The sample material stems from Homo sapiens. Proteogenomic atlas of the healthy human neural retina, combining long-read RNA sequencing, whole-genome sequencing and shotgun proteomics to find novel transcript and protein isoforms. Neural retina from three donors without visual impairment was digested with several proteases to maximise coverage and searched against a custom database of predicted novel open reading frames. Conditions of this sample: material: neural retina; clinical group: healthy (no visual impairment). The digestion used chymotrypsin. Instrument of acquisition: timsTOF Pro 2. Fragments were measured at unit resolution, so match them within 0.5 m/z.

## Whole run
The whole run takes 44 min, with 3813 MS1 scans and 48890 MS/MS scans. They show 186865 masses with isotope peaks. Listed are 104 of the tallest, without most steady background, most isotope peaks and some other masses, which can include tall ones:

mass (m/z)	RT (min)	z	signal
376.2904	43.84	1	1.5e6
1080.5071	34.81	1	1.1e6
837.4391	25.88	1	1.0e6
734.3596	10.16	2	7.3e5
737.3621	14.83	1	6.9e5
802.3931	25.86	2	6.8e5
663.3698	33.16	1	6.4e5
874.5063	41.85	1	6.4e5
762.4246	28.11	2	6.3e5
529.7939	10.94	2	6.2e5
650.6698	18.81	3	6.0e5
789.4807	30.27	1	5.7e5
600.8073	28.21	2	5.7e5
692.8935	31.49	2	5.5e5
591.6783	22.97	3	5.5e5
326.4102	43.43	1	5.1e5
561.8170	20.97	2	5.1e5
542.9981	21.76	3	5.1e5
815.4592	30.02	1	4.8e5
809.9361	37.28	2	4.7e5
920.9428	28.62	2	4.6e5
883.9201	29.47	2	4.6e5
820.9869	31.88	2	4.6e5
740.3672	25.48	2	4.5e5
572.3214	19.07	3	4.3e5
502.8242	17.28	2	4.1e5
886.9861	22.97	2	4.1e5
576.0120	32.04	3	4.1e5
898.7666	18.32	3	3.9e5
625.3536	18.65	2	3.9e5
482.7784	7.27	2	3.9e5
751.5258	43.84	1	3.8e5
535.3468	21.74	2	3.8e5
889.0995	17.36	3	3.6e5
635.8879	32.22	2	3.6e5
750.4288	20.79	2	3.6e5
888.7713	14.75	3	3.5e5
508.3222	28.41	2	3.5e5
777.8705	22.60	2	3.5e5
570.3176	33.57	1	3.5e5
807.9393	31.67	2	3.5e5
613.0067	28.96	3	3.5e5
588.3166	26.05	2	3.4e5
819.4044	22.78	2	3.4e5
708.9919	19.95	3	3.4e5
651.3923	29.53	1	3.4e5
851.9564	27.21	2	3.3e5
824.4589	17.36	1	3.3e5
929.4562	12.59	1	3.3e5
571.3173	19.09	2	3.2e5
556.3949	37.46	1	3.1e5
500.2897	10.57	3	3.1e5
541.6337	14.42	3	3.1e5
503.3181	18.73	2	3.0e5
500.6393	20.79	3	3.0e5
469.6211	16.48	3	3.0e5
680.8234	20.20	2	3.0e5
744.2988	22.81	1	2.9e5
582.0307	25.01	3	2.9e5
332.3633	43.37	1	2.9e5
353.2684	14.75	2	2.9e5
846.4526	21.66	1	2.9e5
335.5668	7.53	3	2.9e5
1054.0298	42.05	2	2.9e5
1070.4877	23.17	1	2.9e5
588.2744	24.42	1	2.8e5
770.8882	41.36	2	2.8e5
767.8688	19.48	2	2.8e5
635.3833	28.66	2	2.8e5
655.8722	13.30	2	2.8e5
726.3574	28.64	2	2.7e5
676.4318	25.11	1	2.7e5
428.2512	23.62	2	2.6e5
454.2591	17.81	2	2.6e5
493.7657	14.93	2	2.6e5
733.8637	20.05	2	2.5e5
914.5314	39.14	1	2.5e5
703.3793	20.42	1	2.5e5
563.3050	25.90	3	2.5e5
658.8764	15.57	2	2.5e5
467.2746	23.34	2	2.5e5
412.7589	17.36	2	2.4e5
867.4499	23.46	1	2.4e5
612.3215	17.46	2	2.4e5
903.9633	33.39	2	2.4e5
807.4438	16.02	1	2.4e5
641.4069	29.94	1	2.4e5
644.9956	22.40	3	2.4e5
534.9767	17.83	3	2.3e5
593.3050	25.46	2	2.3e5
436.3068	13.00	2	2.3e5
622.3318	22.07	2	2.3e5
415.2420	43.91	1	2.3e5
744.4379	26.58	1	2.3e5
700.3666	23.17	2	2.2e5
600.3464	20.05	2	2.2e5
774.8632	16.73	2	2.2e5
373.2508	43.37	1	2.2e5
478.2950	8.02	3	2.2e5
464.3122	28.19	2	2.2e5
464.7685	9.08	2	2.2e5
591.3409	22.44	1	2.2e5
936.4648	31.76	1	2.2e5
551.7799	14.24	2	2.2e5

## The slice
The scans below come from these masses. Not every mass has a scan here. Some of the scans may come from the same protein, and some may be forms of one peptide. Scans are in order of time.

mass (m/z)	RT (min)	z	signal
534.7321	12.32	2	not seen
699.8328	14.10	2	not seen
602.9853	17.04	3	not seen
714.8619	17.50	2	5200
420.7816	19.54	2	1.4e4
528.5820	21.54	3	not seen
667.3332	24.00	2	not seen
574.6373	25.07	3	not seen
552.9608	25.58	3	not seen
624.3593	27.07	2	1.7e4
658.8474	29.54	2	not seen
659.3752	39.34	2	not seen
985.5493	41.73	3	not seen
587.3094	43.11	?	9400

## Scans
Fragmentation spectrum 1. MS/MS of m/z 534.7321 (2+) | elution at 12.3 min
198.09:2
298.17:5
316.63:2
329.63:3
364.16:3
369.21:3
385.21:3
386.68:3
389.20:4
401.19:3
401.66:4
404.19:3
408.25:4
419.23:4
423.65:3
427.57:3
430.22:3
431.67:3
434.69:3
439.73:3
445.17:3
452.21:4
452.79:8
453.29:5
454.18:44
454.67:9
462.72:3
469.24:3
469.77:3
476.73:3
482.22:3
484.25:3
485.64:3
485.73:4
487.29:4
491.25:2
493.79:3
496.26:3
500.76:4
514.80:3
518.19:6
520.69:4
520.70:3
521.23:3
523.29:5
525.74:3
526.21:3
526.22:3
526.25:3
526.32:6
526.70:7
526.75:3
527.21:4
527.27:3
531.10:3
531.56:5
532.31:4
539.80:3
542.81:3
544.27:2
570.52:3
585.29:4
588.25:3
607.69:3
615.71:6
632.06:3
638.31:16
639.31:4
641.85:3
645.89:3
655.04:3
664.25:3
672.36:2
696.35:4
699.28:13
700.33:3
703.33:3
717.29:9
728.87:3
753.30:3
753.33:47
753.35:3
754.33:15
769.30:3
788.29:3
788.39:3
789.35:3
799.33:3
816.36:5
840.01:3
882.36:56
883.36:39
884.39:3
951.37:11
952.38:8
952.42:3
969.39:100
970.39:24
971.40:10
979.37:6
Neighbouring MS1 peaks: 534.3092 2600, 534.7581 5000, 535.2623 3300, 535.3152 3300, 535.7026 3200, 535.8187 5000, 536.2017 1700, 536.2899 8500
Candidate peptides:
* VSEDDRNSF, very strong, 99%
Protein: Heat shock 70 kDa protein 4 (HSPA4, P34932)
Ion assignments:
298.17,b3-18
523.29,y4
638.31,y5
639.31,y5 iso1
753.33,y6
799.33,b7-17
816.36,b7
882.36,y7
883.36,y7 iso1
951.37,y8-18
969.39,y8
970.39,y8 iso1

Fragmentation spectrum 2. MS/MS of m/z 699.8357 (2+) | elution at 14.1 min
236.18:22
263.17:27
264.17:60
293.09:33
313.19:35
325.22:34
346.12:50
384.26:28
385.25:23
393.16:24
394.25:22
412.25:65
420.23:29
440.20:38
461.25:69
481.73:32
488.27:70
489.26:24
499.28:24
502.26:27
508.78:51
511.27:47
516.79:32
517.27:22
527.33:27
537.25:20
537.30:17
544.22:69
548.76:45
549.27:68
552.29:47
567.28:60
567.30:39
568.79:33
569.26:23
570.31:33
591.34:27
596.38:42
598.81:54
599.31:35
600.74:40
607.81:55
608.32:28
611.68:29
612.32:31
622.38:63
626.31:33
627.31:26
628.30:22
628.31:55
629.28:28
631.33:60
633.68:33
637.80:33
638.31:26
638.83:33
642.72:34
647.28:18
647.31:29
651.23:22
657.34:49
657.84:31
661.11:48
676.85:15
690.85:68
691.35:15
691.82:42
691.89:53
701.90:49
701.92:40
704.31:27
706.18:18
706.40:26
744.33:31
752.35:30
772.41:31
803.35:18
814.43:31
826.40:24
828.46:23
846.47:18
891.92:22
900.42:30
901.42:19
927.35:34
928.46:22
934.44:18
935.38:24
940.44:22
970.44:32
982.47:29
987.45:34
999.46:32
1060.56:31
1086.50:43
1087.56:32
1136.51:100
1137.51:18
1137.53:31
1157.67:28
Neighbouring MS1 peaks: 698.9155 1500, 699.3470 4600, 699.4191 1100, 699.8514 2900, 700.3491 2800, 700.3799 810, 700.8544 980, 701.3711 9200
Candidate peptides:
* SPQVSEDGKAHPF, very strong, 99%
Protein: Isoform 2 of PDZ and LIM domain protein 3 (PDLIM3, Q53GG5-2) (or a close relative)
Ion assignments:
263.17,y2
313.19,b3
384.26,a4
412.25,b4
499.28,b5
599.31,y5
607.81,y11^2
628.31,b6
629.28,b6 iso1
690.85,precursor-18^2
900.42,y8
901.42,y8 iso1
982.47,b10-17
987.45,y9
999.46,b10
1086.50,y10
1087.56,y10 iso1
1136.51,b11
1137.51,b11 iso1

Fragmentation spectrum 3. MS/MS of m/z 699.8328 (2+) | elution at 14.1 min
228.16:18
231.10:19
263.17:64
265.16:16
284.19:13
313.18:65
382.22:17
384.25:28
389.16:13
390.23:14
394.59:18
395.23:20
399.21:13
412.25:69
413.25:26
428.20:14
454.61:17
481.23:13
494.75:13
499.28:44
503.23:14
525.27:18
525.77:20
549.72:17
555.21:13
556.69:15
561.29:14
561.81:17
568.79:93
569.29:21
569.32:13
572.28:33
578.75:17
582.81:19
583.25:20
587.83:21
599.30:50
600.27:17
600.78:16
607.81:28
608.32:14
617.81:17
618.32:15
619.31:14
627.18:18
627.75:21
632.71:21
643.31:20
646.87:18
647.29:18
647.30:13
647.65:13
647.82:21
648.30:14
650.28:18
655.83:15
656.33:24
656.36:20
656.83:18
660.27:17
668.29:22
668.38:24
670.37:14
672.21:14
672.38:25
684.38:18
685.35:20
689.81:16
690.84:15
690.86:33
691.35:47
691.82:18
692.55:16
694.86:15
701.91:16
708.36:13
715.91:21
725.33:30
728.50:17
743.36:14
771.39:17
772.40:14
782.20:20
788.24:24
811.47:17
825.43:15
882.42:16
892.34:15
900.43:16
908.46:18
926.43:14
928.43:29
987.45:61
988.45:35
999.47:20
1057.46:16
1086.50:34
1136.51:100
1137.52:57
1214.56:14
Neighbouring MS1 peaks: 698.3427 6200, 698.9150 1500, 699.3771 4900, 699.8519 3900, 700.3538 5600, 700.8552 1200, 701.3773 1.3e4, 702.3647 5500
Same precursor as scan 2 and at about the same time. The peaks in common include scan 2's b10, b11, y2, y5, y8, y9, y10 and y11^2.
Candidate peptides:
* SPQVSEDGKAHPF, very strong, 99%
Protein: Isoform 2 of PDZ and LIM domain protein 3 (PDLIM3, Q53GG5-2) (or a close relative)
Ion assignments:
263.17,y2
313.18,b3
382.22,y3-18
384.25,a4
395.23,b4-17
412.25,b4
413.25,b4 iso1
481.23,b5-18
499.28,b5
568.79,b11^2
599.30,y5
600.27,y5 iso1
607.81,y11^2
656.33,y6
690.86,precursor-18^2
725.33,b7-18
743.36,b7
771.39,y7
882.42,y8-18
900.43,y8
928.43,b9
987.45,y9
988.45,y9 iso1
999.47,b10
1086.50,y10
1136.51,b11
1137.52,b11 iso1
1214.56,y11

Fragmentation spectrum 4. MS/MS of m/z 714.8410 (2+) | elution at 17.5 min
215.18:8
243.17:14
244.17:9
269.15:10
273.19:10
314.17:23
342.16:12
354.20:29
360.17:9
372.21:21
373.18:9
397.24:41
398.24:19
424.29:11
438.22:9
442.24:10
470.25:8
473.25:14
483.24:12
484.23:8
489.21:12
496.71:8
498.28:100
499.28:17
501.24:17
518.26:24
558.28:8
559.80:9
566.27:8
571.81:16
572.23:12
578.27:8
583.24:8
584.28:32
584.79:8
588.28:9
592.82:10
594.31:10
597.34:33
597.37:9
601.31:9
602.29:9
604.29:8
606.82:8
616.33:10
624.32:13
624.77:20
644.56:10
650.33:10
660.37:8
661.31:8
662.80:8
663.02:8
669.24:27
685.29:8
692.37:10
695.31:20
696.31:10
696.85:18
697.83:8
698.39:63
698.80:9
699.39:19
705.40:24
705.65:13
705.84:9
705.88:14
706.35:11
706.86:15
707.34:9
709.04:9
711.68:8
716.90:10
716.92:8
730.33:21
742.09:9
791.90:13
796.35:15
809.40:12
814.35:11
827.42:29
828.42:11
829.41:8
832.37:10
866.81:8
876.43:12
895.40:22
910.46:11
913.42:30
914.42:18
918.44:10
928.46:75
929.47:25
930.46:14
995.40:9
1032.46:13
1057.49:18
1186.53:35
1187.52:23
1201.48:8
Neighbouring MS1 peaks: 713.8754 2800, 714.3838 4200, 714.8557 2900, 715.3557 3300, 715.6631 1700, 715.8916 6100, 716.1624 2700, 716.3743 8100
Candidate peptides:
* EIEETETVTKSY, very strong, 99%
Protein: Caldesmon (CALD1, Q05682)
Ion assignments:
215.18,a2
243.17,b2
269.15,y2
354.20,b3-18
372.21,b3
397.24,y3
473.25,a4
483.24,b4-18
498.28,y4
499.28,y4 iso1
501.24,b4
584.28,b5-18
584.79,y10-18^2
597.34,y5
602.29,b5
650.33,y11^2
698.39,y6
705.88,precursor-18^2
809.40,y7-18
814.35,b7-18
827.42,y7
828.42,y7 iso1
832.37,b7
910.46,y8-18
913.42,b8-18
914.42,b8-18 iso1
928.46,y8
929.47,y8 iso1
1032.46,b9
1057.49,y9
1186.53,y10
1187.52,y10 iso1

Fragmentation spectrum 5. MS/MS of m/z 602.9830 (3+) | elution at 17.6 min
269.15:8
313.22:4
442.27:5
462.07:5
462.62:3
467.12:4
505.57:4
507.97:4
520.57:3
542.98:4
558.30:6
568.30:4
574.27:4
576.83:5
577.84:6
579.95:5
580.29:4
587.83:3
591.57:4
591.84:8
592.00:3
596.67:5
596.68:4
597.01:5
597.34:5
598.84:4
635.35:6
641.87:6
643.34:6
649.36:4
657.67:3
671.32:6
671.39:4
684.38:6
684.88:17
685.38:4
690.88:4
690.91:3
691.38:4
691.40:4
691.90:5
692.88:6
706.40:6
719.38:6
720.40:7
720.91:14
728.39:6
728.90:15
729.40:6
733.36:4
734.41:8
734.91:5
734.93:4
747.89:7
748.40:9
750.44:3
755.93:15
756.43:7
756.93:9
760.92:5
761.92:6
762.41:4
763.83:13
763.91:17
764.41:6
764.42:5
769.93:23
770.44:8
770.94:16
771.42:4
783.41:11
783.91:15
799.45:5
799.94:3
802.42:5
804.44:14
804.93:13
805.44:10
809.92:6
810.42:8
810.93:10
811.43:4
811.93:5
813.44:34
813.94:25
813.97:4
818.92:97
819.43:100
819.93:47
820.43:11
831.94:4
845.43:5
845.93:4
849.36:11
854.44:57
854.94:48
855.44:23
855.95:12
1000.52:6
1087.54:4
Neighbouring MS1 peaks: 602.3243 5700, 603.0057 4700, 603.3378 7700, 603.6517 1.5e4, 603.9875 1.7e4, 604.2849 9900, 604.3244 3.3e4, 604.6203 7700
Candidate peptides:
* VAAANIDDKRQVVSASY, very strong, 98%
Protein: Isoform 2 of PDZ and LIM domain protein 3 (PDLIM3, Q53GG5-2) (or a close relative)
Ion assignments:
269.15,y2
313.22,b4
591.84,b11^2
734.41,b14^2
769.93,b15^2
770.44,b8
783.41,y14^2
804.44,b16-18^2
813.44,b16^2
818.92,y15^2
854.44,y16^2

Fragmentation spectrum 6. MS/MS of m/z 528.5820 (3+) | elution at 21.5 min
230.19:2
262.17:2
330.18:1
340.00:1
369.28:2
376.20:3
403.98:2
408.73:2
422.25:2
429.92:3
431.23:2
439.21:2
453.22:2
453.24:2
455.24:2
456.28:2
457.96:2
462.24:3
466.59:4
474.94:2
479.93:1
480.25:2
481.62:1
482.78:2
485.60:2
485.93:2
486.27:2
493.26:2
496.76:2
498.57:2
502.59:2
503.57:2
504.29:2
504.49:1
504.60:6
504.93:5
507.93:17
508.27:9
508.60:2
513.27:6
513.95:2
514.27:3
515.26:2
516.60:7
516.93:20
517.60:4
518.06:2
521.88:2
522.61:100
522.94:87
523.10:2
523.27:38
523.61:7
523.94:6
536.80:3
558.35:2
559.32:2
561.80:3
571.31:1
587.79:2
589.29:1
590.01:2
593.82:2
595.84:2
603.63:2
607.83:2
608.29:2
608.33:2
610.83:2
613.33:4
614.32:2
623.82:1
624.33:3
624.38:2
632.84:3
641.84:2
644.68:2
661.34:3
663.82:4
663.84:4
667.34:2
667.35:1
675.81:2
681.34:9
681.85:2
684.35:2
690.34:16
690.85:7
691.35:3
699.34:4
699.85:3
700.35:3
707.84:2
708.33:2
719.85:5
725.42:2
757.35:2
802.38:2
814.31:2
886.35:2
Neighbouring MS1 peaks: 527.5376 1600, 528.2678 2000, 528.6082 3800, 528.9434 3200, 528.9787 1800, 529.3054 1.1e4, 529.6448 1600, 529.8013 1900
Candidate peptides: no confident match

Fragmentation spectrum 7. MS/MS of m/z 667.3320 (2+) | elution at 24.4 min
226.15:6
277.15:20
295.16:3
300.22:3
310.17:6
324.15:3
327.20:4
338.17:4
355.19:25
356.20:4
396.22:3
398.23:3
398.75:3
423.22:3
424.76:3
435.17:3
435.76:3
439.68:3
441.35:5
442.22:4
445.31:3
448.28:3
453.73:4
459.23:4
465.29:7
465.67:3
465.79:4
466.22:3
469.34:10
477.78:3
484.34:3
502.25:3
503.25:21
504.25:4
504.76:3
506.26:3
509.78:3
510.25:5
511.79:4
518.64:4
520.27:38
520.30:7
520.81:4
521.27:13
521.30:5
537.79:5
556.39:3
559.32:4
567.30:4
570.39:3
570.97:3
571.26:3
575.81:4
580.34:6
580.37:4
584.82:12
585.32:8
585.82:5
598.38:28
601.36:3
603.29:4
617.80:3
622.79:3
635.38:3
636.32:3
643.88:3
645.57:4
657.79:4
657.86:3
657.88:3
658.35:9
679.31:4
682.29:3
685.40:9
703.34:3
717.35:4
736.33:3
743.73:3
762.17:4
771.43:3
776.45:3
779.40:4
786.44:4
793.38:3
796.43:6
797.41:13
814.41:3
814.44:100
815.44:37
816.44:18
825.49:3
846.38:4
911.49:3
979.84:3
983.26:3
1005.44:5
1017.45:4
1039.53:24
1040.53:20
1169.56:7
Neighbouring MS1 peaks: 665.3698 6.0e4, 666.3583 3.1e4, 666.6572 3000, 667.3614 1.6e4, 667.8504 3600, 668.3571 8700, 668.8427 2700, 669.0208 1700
Candidate peptides:
* KINLESEPQEF, very strong, 99%
Protein: Isoform 2 of PDZ and LIM domain protein 3 (PDLIM3, Q53GG5-2) (or a close relative)
Ion assignments:
277.15,y2-18
295.16,y2
338.17,b3-18
423.22,y3
441.35,a4
469.34,b4
502.25,y4-18
503.25,y4-17
504.25,y4-17 iso1
520.27,y4
580.34,b5-18
584.82,b10^2
598.38,b5
658.35,precursor-18^2
685.40,b6
736.33,y6
796.43,b7-18
797.41,b7-17
814.44,b7
815.44,b7 iso1
911.49,b8
1039.53,b9
1040.53,b9 iso1

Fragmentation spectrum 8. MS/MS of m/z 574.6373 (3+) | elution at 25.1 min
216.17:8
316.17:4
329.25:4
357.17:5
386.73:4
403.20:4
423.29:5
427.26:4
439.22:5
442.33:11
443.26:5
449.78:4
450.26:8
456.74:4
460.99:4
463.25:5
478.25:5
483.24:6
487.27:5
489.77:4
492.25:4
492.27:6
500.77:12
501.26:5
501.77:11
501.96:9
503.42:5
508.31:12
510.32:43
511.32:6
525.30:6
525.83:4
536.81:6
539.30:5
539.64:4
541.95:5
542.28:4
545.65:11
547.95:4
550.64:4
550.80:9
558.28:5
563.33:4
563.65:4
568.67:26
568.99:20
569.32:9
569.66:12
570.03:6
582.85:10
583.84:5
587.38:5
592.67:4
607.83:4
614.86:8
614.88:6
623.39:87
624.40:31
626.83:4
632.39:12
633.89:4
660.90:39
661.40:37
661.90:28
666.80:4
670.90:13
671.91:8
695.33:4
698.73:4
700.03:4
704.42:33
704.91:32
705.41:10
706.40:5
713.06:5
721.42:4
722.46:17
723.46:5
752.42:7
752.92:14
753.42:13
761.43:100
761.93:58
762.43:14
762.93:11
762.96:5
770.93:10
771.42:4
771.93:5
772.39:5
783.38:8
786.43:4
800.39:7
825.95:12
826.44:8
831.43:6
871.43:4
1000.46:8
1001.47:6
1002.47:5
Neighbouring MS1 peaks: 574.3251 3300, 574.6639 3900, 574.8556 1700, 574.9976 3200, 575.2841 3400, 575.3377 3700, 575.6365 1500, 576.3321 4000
Candidate peptides:
* AENSGVKANEVISKLY, very strong, 99%
Protein: T-complex protein 1 subunit theta (CCT8, P50990)
Ion assignments:
423.29,y3
500.77,b10^2
510.32,y4
511.32,y4 iso1
558.28,b6
568.67,precursor-18^3
582.85,y10^2
623.39,y5
624.40,y5 iso1
632.39,y11^2
660.90,y12^2
704.42,y13^2
722.46,y6
723.46,y6 iso1
761.43,y14^2
770.93,b15^2
825.95,y15^2
871.43,b9
1000.46,b10
1001.47,b10 iso1

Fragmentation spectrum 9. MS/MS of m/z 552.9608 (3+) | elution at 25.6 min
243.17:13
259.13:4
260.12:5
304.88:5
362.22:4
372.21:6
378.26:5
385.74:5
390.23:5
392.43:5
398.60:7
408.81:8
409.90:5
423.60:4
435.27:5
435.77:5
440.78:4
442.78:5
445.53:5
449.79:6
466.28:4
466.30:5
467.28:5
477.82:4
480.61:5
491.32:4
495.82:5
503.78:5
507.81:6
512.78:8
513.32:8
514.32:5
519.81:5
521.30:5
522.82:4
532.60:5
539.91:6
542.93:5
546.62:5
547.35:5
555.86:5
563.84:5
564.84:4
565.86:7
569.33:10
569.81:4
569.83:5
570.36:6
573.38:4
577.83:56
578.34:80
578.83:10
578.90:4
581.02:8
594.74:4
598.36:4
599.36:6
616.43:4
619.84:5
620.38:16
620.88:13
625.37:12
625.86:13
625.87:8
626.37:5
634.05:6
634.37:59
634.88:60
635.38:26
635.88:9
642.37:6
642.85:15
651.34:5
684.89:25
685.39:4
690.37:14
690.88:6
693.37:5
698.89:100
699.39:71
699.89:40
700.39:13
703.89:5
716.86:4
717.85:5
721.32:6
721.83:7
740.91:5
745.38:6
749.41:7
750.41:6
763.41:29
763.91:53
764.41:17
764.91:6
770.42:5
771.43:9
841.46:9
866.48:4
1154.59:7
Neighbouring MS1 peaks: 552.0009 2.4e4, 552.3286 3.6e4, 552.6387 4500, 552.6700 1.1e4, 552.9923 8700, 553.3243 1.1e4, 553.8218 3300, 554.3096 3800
Candidate peptides:
* KQKQQEAALELEEL, very strong, 98%
Protein: Caldesmon (CALD1, Q05682)
Ion assignments:
243.17,y2-18
390.23,y3
513.32,b4 or b9^2
577.83,b10^2
625.37,b11-18^2
634.37,b11^2
698.89,b12^2
745.38,y6
763.41,b13^2
770.42,b6
841.46,b7
1154.59,b10

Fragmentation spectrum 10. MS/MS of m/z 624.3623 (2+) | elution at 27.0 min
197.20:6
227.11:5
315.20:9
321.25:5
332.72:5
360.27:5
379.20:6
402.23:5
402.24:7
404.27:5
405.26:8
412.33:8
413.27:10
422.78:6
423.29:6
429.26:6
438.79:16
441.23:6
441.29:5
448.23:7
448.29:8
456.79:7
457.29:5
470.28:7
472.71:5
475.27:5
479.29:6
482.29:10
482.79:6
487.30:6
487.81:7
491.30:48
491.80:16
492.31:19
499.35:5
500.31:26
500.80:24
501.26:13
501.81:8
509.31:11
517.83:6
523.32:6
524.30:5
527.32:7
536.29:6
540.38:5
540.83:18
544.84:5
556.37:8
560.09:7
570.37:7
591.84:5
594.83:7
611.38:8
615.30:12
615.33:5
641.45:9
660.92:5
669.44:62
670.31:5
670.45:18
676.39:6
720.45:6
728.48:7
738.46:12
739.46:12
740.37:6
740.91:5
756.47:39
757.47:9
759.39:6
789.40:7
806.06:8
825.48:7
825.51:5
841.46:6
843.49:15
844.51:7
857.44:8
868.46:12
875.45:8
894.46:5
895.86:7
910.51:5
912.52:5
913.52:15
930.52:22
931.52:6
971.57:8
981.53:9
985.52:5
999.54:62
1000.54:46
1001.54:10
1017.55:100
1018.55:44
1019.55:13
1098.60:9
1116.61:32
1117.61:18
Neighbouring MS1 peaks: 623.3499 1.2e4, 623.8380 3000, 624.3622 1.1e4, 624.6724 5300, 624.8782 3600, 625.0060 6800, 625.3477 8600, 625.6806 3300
Candidate peptides:
* KILGSGISSSSVL, very strong, 99%
Protein: T-complex protein 1 subunit theta (CCT8, P50990)
Ion assignments:
405.26,y4
412.33,b4
482.29,b5-17
492.31,y5
499.35,b5
509.31,b11^2
556.37,b6
615.30,precursor-18^2
641.45,a7
669.44,b7
670.31,b7 iso1
728.48,a8
738.46,b8-18
739.46,b8-17
740.37,b8-17 iso1
756.47,b8
757.47,b8 iso1
825.48,b9-18
843.49,b9
844.51,b9 iso1
875.45,y10-18
912.52,b10-18
913.52,b10-17
930.52,b10
931.52,b10 iso1
999.54,b11-18
1000.54,b11-18 iso1
1017.55,b11
1018.55,b11 iso1
1098.60,b12-18
1116.61,b12
1117.61,b12 iso1

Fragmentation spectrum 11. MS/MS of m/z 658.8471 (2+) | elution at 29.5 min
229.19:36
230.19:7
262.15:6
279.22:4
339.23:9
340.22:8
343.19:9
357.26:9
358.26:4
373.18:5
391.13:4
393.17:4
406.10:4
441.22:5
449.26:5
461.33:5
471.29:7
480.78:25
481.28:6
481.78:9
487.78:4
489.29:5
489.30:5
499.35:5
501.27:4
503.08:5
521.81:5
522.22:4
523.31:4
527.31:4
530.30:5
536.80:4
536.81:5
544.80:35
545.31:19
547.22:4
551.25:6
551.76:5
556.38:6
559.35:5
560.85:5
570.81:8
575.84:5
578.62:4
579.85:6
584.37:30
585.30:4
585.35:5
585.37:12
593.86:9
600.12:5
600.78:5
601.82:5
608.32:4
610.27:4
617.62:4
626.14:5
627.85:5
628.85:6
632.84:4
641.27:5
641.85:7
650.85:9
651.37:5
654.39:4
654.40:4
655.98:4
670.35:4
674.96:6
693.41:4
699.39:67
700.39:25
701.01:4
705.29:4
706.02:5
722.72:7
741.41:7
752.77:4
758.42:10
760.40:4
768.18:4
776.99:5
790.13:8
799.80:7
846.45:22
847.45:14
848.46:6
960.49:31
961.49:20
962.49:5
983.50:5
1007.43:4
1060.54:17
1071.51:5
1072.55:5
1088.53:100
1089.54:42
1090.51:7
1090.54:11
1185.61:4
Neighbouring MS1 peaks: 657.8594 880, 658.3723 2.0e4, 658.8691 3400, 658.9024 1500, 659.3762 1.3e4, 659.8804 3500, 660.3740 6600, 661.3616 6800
Candidate peptides:
* RLSGGIDFNQPL, very strong, 98%
Protein: Isoform 2 of PDZ and LIM domain protein 3 (PDLIM3, Q53GG5-2) (or a close relative)
Ion assignments:
229.19,y2
339.23,b3-18 or y3-18
357.26,y3 or b3
480.78,b9^2
544.80,b10^2
556.38,a6
584.37,b6
585.30,b6 iso1
699.39,b7
700.39,b7 iso1
846.45,y7 or b8
960.49,y9
961.49,y9 iso1
1060.54,a10
1071.51,b10-17
1088.53,b10
1089.54,b10 iso1
1185.61,b11

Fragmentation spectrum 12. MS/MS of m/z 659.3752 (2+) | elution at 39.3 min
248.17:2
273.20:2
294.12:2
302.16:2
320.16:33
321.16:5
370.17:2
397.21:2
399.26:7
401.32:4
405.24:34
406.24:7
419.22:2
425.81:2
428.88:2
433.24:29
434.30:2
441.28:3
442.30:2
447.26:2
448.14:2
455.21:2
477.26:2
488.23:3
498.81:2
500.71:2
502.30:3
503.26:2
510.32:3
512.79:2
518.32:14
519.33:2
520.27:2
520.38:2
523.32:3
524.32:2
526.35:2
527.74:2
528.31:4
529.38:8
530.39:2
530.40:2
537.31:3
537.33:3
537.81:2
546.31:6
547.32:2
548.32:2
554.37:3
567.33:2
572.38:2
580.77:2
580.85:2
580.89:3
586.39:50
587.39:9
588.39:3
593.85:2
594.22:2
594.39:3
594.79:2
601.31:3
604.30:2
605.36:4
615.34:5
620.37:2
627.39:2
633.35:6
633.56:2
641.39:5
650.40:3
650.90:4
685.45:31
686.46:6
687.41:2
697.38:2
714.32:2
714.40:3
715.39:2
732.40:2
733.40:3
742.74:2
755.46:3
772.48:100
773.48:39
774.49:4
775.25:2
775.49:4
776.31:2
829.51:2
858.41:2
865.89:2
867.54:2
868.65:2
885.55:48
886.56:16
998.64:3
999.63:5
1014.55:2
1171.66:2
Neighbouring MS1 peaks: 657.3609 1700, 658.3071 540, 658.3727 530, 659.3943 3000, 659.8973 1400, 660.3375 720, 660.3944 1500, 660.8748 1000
Candidate peptides:
* FGDIISVGQRLL, very strong, 99%
Protein: Isochorismatase domain-containing protein 1 (ISOC1, Q96CN7)
Ion assignments:
320.16,b3
401.32,y3
405.24,a4
433.24,b4
434.30,b4 iso1
518.32,a5
528.31,b5-18
529.38,y4
530.39,y4 iso1
546.31,b5
547.32,b5 iso1
586.39,y5
587.39,y5 iso1
605.36,a6
615.34,b6-18
633.35,b6
650.40,precursor-18^2
685.45,y6
686.46,y6 iso1
714.40,b7-18
715.39,b7-18 iso1
732.40,b7
755.46,y7-17
772.48,y7
773.48,y7 iso1
885.55,y8
886.56,y8 iso1
998.64,y9

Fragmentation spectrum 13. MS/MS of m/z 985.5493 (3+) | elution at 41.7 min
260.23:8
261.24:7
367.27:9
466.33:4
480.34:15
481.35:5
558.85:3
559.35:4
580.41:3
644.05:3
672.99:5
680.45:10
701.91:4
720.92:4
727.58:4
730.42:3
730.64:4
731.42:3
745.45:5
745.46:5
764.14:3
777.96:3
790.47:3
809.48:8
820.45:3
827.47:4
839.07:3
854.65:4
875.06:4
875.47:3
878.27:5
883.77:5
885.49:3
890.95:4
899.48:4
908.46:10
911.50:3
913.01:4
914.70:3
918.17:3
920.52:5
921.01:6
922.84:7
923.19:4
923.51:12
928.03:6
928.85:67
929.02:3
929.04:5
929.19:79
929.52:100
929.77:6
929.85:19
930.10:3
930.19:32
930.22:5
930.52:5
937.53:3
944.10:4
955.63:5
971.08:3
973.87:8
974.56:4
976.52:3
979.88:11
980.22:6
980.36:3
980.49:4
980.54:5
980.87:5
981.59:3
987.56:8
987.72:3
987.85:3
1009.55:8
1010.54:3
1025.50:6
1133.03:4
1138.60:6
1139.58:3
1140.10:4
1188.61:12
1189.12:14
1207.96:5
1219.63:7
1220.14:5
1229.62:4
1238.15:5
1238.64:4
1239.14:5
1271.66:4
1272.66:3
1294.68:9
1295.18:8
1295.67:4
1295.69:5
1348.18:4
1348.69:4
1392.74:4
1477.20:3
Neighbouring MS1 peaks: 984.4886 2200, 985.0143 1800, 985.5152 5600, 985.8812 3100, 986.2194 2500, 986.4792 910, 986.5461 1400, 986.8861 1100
Candidate peptides:
* GIPVIVTEQYPKGLGSTVQEIDLTGVKL, very strong, 99%
Protein: Isochorismatase domain-containing protein 1 (ISOC1, Q96CN7)
Ion assignments:
260.23,y2
367.27,b4
480.34,b5
481.35,b5 iso1
680.45,b7
730.42,y14^2
745.45,y7
809.48,b8
928.03,y18^2
929.19,y26^3
937.53,b9
979.88,precursor-18^3
987.56,y9
1009.55,y19^2
1189.12,y22^2
1238.15,y23^2
1294.68,y24^2

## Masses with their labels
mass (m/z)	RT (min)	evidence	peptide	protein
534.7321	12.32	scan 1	VSEDDRNSF	HSPA4
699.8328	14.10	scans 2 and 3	SPQVSEDGKAHPF	PDLIM3 (or a close relative)
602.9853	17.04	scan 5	VAAANIDDKRQVVSASY	PDLIM3 (or a close relative)
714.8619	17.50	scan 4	EIEETETVTKSY	CALD1
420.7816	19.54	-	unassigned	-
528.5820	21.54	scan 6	unassigned	-
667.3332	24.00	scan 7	KINLESEPQEF	PDLIM3 (or a close relative)
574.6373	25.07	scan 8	AENSGVKANEVISKLY	CCT8
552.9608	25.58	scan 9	KQKQQEAALELEEL	CALD1
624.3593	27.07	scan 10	KILGSGISSSSVL	CCT8
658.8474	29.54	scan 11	RLSGGIDFNQPL	PDLIM3 (or a close relative)
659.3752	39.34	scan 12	FGDIISVGQRLL	ISOC1
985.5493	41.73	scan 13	GIPVIVTEQYPKGLGSTVQEIDLTGVKL	ISOC1
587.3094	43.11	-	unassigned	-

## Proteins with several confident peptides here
- Scans 2, 3, 5, 7 and 11: 4 peptides of Isoform 2 of PDZ and LIM domain protein 3 (PDLIM3, Q53GG5-2). These scans cover residues 16-27, 89-112 and 127-143 of its 316 residues. Each could also come from a close relative.
- Scans 4 and 9: 2 peptides of Caldesmon (CALD1, Q05682). These scans cover residues 161-172 and 555-568 of its 793 residues.
- Scans 8 and 10: 2 peptides of T-complex protein 1 subunit theta (CCT8, P50990). These scans cover residues 206-218 and 453-468 of its 548 residues.
- Scans 12 and 13: 2 peptides of Isochorismatase domain-containing protein 1 (ISOC1, Q96CN7). These scans cover residues 133-144 and 151-178 of its 298 residues.